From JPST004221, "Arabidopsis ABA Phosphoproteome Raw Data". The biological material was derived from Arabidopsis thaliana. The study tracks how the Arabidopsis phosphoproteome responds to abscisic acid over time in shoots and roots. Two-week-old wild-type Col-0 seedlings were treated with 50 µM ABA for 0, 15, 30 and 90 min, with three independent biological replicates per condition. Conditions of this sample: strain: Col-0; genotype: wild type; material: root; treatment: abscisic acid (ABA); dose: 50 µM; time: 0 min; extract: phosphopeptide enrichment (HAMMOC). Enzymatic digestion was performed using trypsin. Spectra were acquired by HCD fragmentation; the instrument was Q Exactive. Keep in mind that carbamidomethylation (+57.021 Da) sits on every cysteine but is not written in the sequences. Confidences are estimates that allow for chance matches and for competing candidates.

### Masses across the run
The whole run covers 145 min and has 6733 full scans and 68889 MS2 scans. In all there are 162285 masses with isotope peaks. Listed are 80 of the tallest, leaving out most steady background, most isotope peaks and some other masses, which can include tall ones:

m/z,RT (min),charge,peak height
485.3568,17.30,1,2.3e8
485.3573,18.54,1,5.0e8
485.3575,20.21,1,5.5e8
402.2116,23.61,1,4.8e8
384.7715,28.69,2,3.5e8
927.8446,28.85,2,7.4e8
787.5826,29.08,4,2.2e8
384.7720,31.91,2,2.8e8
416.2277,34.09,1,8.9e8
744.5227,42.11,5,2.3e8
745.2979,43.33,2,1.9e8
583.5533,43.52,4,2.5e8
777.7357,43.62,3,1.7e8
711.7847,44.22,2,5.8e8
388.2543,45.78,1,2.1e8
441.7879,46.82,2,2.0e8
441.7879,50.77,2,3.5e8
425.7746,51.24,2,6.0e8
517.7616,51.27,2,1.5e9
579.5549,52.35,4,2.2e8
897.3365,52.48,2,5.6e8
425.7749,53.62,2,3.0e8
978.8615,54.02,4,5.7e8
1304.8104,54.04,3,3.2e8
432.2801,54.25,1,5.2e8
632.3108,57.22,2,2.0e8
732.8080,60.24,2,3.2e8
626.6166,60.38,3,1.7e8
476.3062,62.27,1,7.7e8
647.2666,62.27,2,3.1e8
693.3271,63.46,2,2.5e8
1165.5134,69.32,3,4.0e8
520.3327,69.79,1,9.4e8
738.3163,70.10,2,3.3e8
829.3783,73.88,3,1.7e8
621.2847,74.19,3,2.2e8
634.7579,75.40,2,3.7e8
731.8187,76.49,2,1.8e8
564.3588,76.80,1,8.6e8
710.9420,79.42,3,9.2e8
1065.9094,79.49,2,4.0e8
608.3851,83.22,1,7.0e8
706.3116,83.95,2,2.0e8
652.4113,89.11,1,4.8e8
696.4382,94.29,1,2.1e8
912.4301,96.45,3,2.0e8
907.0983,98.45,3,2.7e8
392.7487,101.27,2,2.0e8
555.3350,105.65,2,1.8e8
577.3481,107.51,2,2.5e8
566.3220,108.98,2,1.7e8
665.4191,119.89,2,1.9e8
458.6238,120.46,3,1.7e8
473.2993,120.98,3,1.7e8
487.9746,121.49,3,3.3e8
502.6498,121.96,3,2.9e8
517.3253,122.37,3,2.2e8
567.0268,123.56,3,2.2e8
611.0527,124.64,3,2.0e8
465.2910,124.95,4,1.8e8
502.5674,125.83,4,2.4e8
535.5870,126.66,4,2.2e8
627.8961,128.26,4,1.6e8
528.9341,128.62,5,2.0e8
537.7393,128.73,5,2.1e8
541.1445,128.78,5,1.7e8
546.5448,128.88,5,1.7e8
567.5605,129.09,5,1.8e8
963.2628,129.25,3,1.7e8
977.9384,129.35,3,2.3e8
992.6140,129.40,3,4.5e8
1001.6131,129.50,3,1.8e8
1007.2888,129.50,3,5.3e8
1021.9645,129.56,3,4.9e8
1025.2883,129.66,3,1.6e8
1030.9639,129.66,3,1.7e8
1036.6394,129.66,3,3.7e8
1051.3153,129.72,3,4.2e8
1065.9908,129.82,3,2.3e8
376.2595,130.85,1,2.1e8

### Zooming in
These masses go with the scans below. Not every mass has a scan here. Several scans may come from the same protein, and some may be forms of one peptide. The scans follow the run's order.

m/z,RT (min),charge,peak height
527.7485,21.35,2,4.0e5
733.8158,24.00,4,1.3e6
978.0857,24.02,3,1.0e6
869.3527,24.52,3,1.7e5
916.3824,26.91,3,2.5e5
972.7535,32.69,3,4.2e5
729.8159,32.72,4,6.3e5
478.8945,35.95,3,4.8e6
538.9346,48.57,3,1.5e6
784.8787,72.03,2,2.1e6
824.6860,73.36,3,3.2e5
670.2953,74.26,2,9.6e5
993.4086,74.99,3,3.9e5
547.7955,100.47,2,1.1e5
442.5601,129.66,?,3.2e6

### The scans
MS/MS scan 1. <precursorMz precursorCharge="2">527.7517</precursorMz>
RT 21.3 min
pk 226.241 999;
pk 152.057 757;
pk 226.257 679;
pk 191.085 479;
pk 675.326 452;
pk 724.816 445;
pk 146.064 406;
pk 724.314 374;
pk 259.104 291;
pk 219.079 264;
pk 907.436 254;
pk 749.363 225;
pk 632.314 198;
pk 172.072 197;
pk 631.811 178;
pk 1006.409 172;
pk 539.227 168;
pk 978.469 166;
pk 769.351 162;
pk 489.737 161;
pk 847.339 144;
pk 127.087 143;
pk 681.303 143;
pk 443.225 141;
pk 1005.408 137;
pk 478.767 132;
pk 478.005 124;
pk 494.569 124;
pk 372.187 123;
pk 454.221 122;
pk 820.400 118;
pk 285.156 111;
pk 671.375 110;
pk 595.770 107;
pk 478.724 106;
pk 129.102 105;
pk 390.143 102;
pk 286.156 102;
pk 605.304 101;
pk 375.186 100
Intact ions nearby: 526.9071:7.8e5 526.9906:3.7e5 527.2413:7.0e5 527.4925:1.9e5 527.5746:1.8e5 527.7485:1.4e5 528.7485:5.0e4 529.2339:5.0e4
Sequence: VWTEKS[+79.9663]PK
Confidence: 55%
Protein: Protein SOSEKI 3 (SOK3, Q8GYT8), if the peptide is right
Fragment assignments: y6 (769.351), parent-H3PO4(2+) (478.767), y6-H3PO4 (671.375), y1-H2O (129.102), b2 (286.156)

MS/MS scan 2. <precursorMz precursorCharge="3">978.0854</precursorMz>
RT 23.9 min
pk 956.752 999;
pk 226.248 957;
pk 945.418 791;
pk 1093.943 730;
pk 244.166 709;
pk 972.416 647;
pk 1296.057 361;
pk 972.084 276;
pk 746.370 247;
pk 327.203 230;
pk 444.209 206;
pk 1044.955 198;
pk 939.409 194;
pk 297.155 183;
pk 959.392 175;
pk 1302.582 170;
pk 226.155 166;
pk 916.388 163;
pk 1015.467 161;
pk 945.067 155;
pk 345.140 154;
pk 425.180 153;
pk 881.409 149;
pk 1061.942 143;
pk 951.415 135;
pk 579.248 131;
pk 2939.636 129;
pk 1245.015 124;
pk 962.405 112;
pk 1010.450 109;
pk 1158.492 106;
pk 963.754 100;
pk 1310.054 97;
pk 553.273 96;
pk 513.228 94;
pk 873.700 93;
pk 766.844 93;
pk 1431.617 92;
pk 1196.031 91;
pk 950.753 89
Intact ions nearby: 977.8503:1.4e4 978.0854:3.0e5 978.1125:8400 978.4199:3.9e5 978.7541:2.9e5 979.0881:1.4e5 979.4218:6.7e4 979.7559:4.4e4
Sequence: VSQESSKPGDASEETNEM[+15.9949]EAEQKT[+79.9663]PK
Confidence: 99%
Protein: SWI/SNF complex subunit SWI3D (SWI3D, Q8VY05)
Fragment assignments: parent-CH4SO(3+) (956.752), parent-H3PO4(3+) (945.418), y19(2+) (1093.943), y2 (244.166), parent-NH3(3+) (972.416), b24-H3PO4(2+) (1296.057), parent-H2O(3+) (972.084), b7 (746.370), y3-H3PO4 (327.203), b4 (444.209), y19-H3PO4(2+) (1044.955), b3-H2O (297.155), y16(2+) (959.392), b13 (1302.582), y2-H2O (226.155), b10 (1015.467), y25(3+) (945.067), internal-SQE (345.140), y3 (425.180), y7 (881.409), b20(2+) (1061.942), y9(2+) (579.248), y22(2+) (1245.015), y8 (1010.450), y4 (553.273), b5-H2O (513.228), b15(2+) (766.844), b14 (1431.617), y22-H3PO4(2+) (1196.031)

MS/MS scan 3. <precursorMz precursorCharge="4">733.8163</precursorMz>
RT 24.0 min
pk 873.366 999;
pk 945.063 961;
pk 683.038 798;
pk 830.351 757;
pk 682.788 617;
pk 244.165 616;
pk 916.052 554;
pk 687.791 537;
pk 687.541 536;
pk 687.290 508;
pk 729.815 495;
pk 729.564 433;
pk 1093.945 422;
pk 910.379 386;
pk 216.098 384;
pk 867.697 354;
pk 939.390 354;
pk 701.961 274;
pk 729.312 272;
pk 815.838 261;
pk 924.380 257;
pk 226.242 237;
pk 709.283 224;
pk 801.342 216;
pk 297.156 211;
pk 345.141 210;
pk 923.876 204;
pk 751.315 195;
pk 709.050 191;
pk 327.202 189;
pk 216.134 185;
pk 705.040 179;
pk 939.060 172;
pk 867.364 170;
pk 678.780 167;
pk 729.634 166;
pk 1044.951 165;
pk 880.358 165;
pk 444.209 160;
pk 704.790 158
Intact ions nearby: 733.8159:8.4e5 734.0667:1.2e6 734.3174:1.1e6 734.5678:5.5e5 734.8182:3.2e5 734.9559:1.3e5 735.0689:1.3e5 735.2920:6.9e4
The same neutral mass as scan 2, in a different charge state and at about the same time. The peaks in common include scan 2's b4, y2, y19(2+) and y25(3+).
Sequence: VSQESSKPGDASEETNEM[+15.9949]EAEQKT[+79.9663]PK
Confidence: 85%
Protein: SWI/SNF complex subunit SWI3D (SWI3D, Q8VY05)
Fragment assignments: y23(3+) (873.366), y25(3+) (945.063), y22(3+) (830.351), y2 (244.165), y24(3+) (916.052), y24(4+) M+2 (687.791), y24(4+) M+1 (687.541), y24(4+) (687.290), parent-NH3(4+) M+1 (729.815), parent-NH3(4+) (729.564), y19(2+) (1093.945), internal-SQ (216.098), parent-H2O(4+) (729.312), y13(2+) (815.838), y15(2+) M+1 (924.380), y21(3+) (801.342), b3-H2O (297.156), internal-SQE (345.141), y15(2+) (923.876), y12(2+) (751.315), y25(4+) (709.050), y3-H3PO4 (327.202), internal-SK (216.134), y19(3+) (729.634), y19-H3PO4(2+) (1044.951), y14(2+) (880.358), b4 (444.209)

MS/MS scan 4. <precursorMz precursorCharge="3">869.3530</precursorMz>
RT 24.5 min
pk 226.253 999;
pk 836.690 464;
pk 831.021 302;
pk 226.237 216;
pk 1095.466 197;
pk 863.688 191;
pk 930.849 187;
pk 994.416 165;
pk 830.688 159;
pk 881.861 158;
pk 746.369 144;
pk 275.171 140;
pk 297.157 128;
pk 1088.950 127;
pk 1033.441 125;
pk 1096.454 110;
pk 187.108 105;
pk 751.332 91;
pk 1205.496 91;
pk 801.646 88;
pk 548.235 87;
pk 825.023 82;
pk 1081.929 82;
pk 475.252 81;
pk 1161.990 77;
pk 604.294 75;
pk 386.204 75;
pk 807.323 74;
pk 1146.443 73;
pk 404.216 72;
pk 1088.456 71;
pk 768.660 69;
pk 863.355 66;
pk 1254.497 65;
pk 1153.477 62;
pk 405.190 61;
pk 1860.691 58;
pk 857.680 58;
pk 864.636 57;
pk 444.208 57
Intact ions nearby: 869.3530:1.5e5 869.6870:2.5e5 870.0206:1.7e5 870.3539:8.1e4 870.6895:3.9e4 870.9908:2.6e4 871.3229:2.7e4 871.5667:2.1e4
Compared with scan 2, the neutral mass is about 326.20 Da lighter. The peaks in common include scan 2's b4 and b7. Moved by the same mass, divided by the ion's charge: scan 2's y19(2+) to 930.849 (y16(2+) here), y22(2+) to 1081.929 (y19(2+) here).
Sequence: VSQESSKPGDAS[+79.9663]EETNEM[+15.9949]EAEQK
Confidence: 99%
Protein: SWI/SNF complex subunit SWI3D (SWI3D, Q8VY05)
Fragment assignments: parent-H3PO4(3+) (836.690), y9 (1095.466), parent-NH3(3+) (863.688), y16(2+) (930.849), y8 (994.416), y16-H3PO4(2+) (881.861), b7 (746.369), y2 (275.171), b3-H2O (297.157), b2 (187.108), y6 (751.332), y9(2+) (548.235), y19(2+) (1081.929), y4 (475.252), y5 (604.294), y3-H2O (386.204), y21(3+) (807.323), y20(2+) (1146.443), y3 (404.216), parent-H2O(3+) (863.355), y16 (1860.691), b4 (444.208)

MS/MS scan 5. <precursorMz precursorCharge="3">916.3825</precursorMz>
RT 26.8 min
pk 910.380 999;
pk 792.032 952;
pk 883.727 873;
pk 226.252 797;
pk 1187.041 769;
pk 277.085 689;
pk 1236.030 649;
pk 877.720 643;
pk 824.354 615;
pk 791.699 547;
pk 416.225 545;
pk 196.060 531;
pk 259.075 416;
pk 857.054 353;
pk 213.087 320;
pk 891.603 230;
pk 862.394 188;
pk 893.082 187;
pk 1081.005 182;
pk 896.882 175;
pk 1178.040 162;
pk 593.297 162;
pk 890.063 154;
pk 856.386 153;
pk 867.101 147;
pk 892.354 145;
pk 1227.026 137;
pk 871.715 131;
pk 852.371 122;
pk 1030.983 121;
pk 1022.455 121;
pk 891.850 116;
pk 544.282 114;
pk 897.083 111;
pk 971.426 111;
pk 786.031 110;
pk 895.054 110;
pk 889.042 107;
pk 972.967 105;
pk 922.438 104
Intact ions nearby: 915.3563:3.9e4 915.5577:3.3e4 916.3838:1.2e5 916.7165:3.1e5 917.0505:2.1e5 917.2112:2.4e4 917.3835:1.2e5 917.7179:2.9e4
Sequence: EM[+15.9949]PDTDTGKETQDSVS[+79.9663]EEKQPGSR
Confidence: 45%
Alternatives: EM[+15.9949]PDTDTGKETQDS[+79.9663]VSEEKQPGSR, 45%
Protein: SWI/SNF complex subunit SWI3D (SWI3D, Q8VY05)
Fragment assignments, assuming the first: parent-H2O(3+) (910.380), parent-H3PO4(3+) (883.727), y22-H3PO4(2+) (1187.041), b2 (277.085), y22(2+) (1236.030), y22(3+) (824.354), y4 (416.225), b2-H2O (259.075), b2-CH4SO (213.087), y20-H3PO4(2+) (1081.005), y11-H3PO4(2+) (593.297), y22-H2O(2+) (1227.026), y5 (544.282), y17(2+) (971.426), parent-CH4SO(3+) (895.054), y18-H3PO4(2+) (972.967), y17-H3PO4(2+) (922.438)

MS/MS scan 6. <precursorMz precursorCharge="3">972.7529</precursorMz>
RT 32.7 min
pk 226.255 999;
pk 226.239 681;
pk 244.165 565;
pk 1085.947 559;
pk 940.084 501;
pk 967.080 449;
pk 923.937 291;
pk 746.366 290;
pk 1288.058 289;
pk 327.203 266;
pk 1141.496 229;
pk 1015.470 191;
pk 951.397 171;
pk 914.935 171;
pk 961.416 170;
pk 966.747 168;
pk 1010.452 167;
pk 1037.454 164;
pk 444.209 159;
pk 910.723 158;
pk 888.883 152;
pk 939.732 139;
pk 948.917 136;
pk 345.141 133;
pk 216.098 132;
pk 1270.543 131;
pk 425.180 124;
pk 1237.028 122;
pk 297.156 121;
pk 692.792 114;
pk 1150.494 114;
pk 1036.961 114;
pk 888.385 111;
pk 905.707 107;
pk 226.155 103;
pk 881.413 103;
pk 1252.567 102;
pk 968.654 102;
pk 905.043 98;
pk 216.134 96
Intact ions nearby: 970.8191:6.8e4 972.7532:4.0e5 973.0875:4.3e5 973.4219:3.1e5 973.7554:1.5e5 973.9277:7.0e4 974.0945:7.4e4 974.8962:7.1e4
Relative to scan 2, this peptide measures about 16.00 Da lighter. Shared peaks include that scan's b4, b7, b10, y2, y3, y7 and y8. Moved by the same mass, divided by the ion's charge: scan 2's y16(2+) to 951.397, y19(2+) to 1085.947, y22(2+) to 1237.028, y25(3+) to 939.732.
Sequence: VSQESSKPGDASEETNEMEAEQKT[+79.9663]PK
Confidence: 90%
Protein: SWI/SNF complex subunit SWI3D (SWI3D, Q8VY05)
Fragment assignments: y2 (244.165), y19(2+) (1085.947), parent-NH3(3+) (967.080), b7 (746.366), b24-H3PO4(2+) (1288.058), y3-H3PO4 (327.203), y9 (1141.496), b10 (1015.470), y16(2+) (951.397), parent-H2O(3+) (966.747), y8 (1010.452), y19-H3PO4(2+) M+1 (1037.454), b4 (444.209), y24(3+) (910.723), b17(2+) M+1 (888.883), y25(3+) (939.732), internal-SQE (345.141), internal-SQ (216.098), y10 (1270.543), y3 (425.180), y22(2+) (1237.028), b3-H2O (297.156), y11(2+) (692.792), y19-H3PO4(2+) (1036.961), b17(2+) (888.385), y2-H2O (226.155), y7 (881.413), y23-H3PO4(2+) (1252.567), internal-SK (216.134)

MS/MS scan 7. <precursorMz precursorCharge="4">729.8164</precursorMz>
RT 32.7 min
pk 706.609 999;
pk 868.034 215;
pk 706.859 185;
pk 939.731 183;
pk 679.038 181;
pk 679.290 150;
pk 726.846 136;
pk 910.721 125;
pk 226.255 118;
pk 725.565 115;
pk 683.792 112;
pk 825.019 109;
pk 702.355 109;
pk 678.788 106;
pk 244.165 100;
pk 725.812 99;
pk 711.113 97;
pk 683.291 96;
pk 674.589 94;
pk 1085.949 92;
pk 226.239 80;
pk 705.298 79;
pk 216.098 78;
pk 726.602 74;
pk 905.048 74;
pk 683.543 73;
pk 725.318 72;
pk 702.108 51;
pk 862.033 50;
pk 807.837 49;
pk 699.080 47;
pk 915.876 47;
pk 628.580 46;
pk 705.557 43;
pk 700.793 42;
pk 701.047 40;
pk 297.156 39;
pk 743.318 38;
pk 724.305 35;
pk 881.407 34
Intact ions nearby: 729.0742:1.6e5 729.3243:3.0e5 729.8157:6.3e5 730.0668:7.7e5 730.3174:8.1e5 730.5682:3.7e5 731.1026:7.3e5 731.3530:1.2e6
The same neutral mass as scan 6, at another charge and at about the same time. Recurring here: scan 6's y2, y7, y19(2+), y24(3+) and y25(3+).
Sequence: VSQESSKPGDASEETNEMEAEQKT[+79.9663]PK
Confidence: 90%
Protein: SWI/SNF complex subunit SWI3D (SWI3D, Q8VY05)
Fragment assignments: y23(3+) (868.034), y25(3+) (939.731), y24(3+) (910.721), parent-NH3(4+) (725.565), y11-H2O(2+) (683.792), y22(3+) (825.019), y2 (244.165), parent-NH3(4+) M+1 (725.812), y24(4+) (683.291), y19(2+) (1085.949), y24(4+) M+1 (683.543), parent-H2O(4+) (725.318), y13(2+) (807.837), y15(2+) (915.876), b3-H2O (297.156), y12(2+) (743.318), y19(3+) (724.305), y7 (881.407)

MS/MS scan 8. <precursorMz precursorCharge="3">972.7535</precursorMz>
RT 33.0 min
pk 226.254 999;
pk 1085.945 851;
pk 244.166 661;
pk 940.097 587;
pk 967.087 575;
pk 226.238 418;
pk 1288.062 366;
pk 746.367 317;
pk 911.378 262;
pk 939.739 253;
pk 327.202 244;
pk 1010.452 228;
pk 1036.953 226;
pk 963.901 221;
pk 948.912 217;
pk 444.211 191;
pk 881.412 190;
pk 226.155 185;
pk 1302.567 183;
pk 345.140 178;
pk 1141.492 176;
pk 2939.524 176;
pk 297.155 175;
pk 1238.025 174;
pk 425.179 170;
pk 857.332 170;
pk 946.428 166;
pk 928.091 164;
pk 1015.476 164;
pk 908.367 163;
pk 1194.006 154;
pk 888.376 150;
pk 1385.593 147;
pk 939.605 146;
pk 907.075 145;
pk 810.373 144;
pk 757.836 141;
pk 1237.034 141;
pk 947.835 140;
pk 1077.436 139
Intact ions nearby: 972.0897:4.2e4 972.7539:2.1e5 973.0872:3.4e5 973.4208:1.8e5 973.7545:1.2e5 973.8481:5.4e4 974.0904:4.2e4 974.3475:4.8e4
The same precursor as scan 6 and at about the same time. Recurring here: that scan's b17(2+), y2, y3, y7, y8, y9, y19(2+) and y22(2+).
Sequence: VSQESSKPGDASEETNEMEAEQKT[+79.9663]PK
Confidence: 90%
Protein: SWI/SNF complex subunit SWI3D (SWI3D, Q8VY05)
Fragment assignments: y19(2+) (1085.945), y2 (244.166), parent-H3PO4(3+) (940.097), parent-NH3(3+) (967.087), b24-H3PO4(2+) (1288.062), b7 (746.367), y3-H3PO4 (327.202), y8 (1010.452), y19-H3PO4(2+) (1036.953), b4 (444.211), y7 (881.412), y2-H2O (226.155), b13 (1302.567), internal-SQE (345.140), y9 (1141.492), b3-H2O (297.155), b23-NH3(2+) (1238.025), y3 (425.179), b10 (1015.476), b17(2+) (888.376), b25(2+) (1385.593), y6 (810.373), b15-H2O(2+) (757.836), y22(2+) (1237.034), y19-NH3(2+) (1077.436)

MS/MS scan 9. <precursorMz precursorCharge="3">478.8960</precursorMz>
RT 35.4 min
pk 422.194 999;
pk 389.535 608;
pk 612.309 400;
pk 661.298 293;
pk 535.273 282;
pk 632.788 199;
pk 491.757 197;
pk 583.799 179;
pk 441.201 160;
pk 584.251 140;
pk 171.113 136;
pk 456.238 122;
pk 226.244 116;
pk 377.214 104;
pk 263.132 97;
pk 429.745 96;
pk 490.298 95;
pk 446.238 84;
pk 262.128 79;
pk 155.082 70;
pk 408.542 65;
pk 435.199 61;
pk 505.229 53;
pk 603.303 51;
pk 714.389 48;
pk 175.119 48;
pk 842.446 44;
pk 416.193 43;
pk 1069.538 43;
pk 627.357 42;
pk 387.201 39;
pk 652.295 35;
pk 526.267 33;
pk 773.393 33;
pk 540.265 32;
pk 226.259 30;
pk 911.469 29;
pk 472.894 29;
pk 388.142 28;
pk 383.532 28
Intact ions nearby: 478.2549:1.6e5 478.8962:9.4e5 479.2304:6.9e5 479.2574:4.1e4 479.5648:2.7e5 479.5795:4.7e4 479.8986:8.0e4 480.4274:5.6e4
Sequence: LGPSAS[+79.9663]QSHITTR
Confidence: 99%
Protein: Probable serine/threonine-protein kinase PIX13 (PIX13, Q9SII6)
Fragment assignments: y11(3+) (422.194), y12-H3PO4(2+) (612.309), y12(2+) (661.298), y10-H3PO4(2+) (535.273), y11(2+) (632.788), y9-H3PO4(2+) (491.757), y11-H3PO4(2+) (583.799), y12(3+) (441.201), b2 (171.113), y8-H3PO4(2+) (456.238), y3 (377.214), y4 (490.298), parent-H3PO4(3+) (446.238), internal-GP (155.082), y8(2+) (505.229), y6 (714.389), y1 (175.119), y7 (842.446), y10-H3PO4 (1069.538), y5 (627.357), y12-H2O(2+) (652.295), y8-H3PO4 (911.469), parent-H2O(3+) (472.894)

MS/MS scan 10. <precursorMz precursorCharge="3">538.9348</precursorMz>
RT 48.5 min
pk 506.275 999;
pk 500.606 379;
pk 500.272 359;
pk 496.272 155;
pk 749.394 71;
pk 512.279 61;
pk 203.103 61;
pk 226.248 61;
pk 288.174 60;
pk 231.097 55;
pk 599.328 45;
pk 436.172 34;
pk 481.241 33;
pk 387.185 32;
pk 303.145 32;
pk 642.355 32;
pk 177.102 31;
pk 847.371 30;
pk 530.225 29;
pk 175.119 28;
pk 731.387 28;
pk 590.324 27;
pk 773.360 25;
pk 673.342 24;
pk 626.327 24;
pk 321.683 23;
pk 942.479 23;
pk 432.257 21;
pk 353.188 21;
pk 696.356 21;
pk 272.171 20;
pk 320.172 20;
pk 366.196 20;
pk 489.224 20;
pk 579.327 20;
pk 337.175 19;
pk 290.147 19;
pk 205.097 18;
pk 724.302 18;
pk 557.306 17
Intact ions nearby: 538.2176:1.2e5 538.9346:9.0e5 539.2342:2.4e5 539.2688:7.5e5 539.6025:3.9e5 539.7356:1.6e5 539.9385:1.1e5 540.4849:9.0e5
Sequence: YRPQQLSS[+79.9663]FRPR
Confidence: 55%
Alternatives: YRPQQLS[+79.9663]SFRPR, 35%
Protein: Probable serine/threonine-protein kinase PIX13 (PIX13, Q9SII6)
Fragment assignments, assuming the first: parent-H3PO4(3+) (506.275), y4(2+) (288.174), y10-H3PO4(2+) (599.328), b2-NH3 (303.145), y1 (175.119), b5 (673.342), b8-H3PO4 (942.479), y2 (272.171), b2 (320.172), b5(2+) (337.175)

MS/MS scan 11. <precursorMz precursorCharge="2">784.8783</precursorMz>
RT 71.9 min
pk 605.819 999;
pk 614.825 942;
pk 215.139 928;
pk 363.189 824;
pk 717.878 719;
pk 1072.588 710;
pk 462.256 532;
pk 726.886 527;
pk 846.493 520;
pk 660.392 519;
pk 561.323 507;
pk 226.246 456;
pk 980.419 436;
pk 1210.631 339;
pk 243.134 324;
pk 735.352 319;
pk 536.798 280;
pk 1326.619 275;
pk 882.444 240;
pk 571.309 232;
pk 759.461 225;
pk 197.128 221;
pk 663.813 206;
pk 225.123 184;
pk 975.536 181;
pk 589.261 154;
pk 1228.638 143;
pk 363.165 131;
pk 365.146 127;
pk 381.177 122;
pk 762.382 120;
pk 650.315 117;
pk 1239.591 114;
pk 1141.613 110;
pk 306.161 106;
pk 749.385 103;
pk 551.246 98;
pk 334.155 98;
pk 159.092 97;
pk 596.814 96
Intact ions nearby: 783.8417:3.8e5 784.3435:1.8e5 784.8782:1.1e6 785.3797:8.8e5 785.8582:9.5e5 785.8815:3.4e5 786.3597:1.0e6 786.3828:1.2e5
Sequence: EISS[+79.9663]PESVVVVSEK
Confidence: 99%
Protein: T22J18.4 (T22J18.4, O80544)
Fragment assignments: y12-H3PO4(2+) (614.825), a2 (215.139), y3 (363.189), y10 (1072.588), y4 (462.256), y8 (846.493), y6 (660.392), y5 (561.323), b2 (243.134), y10(2+) (536.798), y12 (1326.619), y11-H3PO4(2+) (571.309), y7 (759.461), y12(2+) (663.813), b2-H2O (225.123), y9 (975.536), y12-H3PO4 (1228.638), y11 (1239.591), y11-H3PO4 (1141.613)

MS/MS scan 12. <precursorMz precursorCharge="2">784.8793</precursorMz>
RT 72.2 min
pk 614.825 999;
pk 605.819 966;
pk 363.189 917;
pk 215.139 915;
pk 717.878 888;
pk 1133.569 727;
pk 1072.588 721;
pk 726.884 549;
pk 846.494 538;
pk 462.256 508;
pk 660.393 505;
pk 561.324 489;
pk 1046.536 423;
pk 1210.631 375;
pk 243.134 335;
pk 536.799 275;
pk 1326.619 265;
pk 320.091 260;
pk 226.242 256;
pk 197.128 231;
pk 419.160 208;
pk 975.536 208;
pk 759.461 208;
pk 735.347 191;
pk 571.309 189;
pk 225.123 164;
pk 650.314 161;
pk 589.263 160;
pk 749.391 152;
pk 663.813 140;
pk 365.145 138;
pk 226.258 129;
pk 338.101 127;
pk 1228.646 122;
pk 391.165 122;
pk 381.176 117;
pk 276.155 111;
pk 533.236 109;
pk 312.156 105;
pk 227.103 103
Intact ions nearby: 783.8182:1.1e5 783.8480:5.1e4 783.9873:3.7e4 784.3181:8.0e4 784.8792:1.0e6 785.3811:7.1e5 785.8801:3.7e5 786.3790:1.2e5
The same precursor as scan 11 and at about the same time. The peaks in common include that scan's y6, y7, y8, y9, y10, y10(2+), y12 and y12(2+).
Sequence: EISS[+79.9663]PESVVVVSEK
Confidence: 98%
Protein: T22J18.4 (T22J18.4, O80544)
Fragment assignments: y12-H3PO4(2+) (614.825), y3 (363.189), a2 (215.139), y10 (1072.588), y8 (846.494), y4 (462.256), y6 (660.393), y5 (561.324), b2 (243.134), y10(2+) (536.799), y12 (1326.619), y9 (975.536), y7 (759.461), y11-H3PO4(2+) (571.309), b2-H2O (225.123), y12(2+) (663.813), y12-H3PO4 (1228.646), y2 (276.155), b3-H2O (312.156), internal-PE (227.103)

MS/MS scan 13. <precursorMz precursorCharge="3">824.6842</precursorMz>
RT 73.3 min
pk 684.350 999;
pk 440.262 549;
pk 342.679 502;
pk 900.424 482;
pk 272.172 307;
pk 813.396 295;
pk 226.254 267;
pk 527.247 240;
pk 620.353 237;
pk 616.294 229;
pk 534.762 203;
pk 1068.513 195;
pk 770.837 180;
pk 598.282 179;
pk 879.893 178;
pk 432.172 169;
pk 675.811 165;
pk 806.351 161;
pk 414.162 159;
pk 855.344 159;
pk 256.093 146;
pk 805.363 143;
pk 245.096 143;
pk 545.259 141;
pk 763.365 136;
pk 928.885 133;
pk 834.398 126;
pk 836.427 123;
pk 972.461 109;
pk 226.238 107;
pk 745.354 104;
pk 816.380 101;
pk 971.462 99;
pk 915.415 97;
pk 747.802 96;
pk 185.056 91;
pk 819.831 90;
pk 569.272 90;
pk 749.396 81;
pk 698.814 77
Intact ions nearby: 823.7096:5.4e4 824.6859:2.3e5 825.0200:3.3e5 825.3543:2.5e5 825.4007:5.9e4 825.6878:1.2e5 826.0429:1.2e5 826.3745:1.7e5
Sequence: DSAGTLAFAGSSGDS[+79.9663]PASEPM[+15.9949]PAPR
Confidence: 95%
Protein: SWI/SNF complex subunit SWI3D (SWI3D, Q8VY05)
Fragment assignments: y6 (684.350), y4 (440.262), y6(2+) (342.679), y8 (900.424), y2 (272.172), y7 (813.396), b6-H2O (527.247), y6-CH4SO (620.353), b7 (616.294), y10(2+) (534.762), y10 (1068.513), y16-H3PO4(2+) (770.837), b7-H2O (598.282), y18-H3PO4(2+) (879.893), b5 (432.172), y17-H3PO4(2+) (806.351), b5-H2O (414.162), y17(2+) (855.344), b3-H2O (256.093), internal-PM[+15.9949] (245.096), b6 (545.259), b8 (763.365), y18(2+) (928.885), b9 (834.398), y8-CH4SO (836.427), y9 M+1 (972.461), b8-H2O (745.354), y9 (971.462), y19-H3PO4(2+) (915.415), y14(2+) (747.802), b2-H2O (185.056), y16(2+) (819.831), y11-H3PO4(2+) (569.272), y7-CH4SO (749.396), y14-H3PO4(2+) (698.814)

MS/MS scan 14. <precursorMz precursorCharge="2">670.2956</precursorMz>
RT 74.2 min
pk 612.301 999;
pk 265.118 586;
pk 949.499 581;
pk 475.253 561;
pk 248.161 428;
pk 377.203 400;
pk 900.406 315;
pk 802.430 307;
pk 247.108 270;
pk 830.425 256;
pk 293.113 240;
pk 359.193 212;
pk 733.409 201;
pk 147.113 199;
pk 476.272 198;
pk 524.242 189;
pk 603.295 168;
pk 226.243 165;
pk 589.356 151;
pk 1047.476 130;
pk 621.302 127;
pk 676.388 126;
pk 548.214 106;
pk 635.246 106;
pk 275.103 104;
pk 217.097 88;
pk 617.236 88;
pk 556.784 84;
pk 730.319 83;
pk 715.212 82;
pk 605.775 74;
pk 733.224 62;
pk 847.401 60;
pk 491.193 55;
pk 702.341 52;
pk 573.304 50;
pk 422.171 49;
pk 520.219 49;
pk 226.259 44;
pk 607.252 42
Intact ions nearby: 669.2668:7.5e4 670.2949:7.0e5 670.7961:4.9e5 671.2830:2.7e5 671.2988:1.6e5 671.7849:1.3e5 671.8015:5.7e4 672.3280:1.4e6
Sequence: EYFS[+79.9663]GSLVETK
Confidence: 99%
Protein: Protein SOSEKI 3 (SOK3, Q8GYT8)
Fragment assignments: a2 (265.118), y9-H3PO4 (949.499), y9-H3PO4(2+) (475.253), y2 (248.161), y3 (377.203), y8 (900.406), y8-H3PO4 (802.430), b2 (293.113), y3-H2O (359.193), y7 (733.409), y1 (147.113), y4 (476.272), y9(2+) (524.242), y5 (589.356), y9 (1047.476), parent-H3PO4(2+) (621.302), y6 (676.388), b2-H2O (275.103), y10-H3PO4(2+) (556.784), y10(2+) (605.775), b6-H2O (733.224), b3-H2O (422.171)

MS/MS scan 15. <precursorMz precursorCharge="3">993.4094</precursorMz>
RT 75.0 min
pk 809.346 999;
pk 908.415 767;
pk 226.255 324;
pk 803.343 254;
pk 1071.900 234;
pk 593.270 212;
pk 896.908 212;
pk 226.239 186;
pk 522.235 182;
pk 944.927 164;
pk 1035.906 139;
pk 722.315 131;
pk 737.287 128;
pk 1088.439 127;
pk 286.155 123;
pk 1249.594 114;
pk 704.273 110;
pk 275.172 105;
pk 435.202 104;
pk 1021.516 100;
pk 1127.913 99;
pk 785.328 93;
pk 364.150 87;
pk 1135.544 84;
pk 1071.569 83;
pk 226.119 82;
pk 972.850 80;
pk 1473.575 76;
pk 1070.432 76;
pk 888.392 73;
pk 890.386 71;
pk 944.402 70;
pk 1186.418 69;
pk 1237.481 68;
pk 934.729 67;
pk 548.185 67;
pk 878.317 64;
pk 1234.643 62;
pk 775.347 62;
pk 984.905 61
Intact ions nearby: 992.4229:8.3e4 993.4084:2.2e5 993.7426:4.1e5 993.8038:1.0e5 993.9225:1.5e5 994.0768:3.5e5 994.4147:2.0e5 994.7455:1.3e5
Sequence: GVSTDEDVSS[+79.9663]EPETSENNLVSEASCAGK
Confidence: 75%
Alternatives: GVSTDEDVS[+79.9663]SEPETSENNLVSEASCAGK, 20%
Protein: Protein SOSEKI 3 (SOK3, Q8GYT8)
Fragment assignments, assuming the first: y8 (809.346), y9 (908.415), b8 (803.343), y6 (593.270), y17(2+) (896.908), y5 (522.235), y7 (722.315), y20(2+) (1088.439), y12 (1249.594), b7 (704.273), y3 (275.172), y4 (435.202), b8-H2O (785.328), y11 (1135.544), b3-H2O (226.119), y17-NH3(2+) (888.392), b9 (890.386), b11 (1186.418), y15-NH3(2+) (775.347)

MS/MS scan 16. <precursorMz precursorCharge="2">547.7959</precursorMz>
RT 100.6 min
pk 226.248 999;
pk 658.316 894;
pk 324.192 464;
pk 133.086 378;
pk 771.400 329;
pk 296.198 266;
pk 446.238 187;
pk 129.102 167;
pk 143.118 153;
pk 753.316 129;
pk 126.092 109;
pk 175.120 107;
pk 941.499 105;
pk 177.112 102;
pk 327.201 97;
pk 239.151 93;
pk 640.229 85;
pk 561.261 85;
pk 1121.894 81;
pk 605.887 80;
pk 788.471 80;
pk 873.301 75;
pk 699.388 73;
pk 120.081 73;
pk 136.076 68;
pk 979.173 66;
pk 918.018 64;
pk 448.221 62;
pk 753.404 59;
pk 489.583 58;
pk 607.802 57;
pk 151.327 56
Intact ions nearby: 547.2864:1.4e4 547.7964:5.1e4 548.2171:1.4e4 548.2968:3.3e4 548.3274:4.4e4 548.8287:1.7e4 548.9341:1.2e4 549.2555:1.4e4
Sequence: [-17.0265]-QIVVEPPSSR
Confidence: 90%
Protein: Protein SOSEKI 3 (SOK3, Q8GYT8)
Fragment assignments: b3 (324.192), y7 (771.400), a3 (296.198), y4 (446.238), y1 (175.120)

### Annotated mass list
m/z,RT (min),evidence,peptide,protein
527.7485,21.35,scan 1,VWTEKS[+79.9663]PK (uncertain),"SOK3, if the peptide is right"
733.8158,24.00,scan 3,VSQESSKPGDASEETNEM[+15.9949]EAEQKT[+79.9663]PK,SWI3D
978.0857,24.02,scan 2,VSQESSKPGDASEETNEM[+15.9949]EAEQKT[+79.9663]PK,SWI3D
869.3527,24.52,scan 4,VSQESSKPGDAS[+79.9663]EETNEM[+15.9949]EAEQK,SWI3D
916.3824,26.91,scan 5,EM[+15.9949]PDTDTGKETQDSVS[+79.9663]EEKQPGSR (site uncertain),SWI3D
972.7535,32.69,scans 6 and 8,VSQESSKPGDASEETNEMEAEQKT[+79.9663]PK,SWI3D
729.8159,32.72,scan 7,VSQESSKPGDASEETNEMEAEQKT[+79.9663]PK,SWI3D
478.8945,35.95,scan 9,LGPSAS[+79.9663]QSHITTR,PIX13
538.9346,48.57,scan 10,YRPQQLSS[+79.9663]FRPR (site uncertain),PIX13
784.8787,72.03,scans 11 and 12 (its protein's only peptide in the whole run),EISS[+79.9663]PESVVVVSEK,T22J18.4 (rests on one peptide)
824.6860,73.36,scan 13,DSAGTLAFAGSSGDS[+79.9663]PASEPM[+15.9949]PAPR,SWI3D
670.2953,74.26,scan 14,EYFS[+79.9663]GSLVETK,SOK3
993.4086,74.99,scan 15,GVSTDEDVSS[+79.9663]EPETSENNLVSEASCAGK (site uncertain),SOK3
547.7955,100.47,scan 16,[-17.0265]-QIVVEPPSSR,SOK3
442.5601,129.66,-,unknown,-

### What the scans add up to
- Scans 2, 3, 4, 5, 6, 7, 8 and 13: 4 peptides of SWI/SNF complex subunit SWI3D (SWI3D, Q8VY05). These scans cover residues 7-31, 474-499 and 641-664 of its 985 residues.
- Scans 9 and 10: 2 peptides of Probable serine/threonine-protein kinase PIX13 (PIX13, Q9SII6). These scans cover residues 244-256 and 396-407 of its 414 residues.
- Scans 14, 15 and 16: 3 peptides of Protein SOSEKI 3 (SOK3, Q8GYT8). These scans cover residues 143-152, 243-270 and 399-409 of its 540 residues. Scan 1 may belong here too.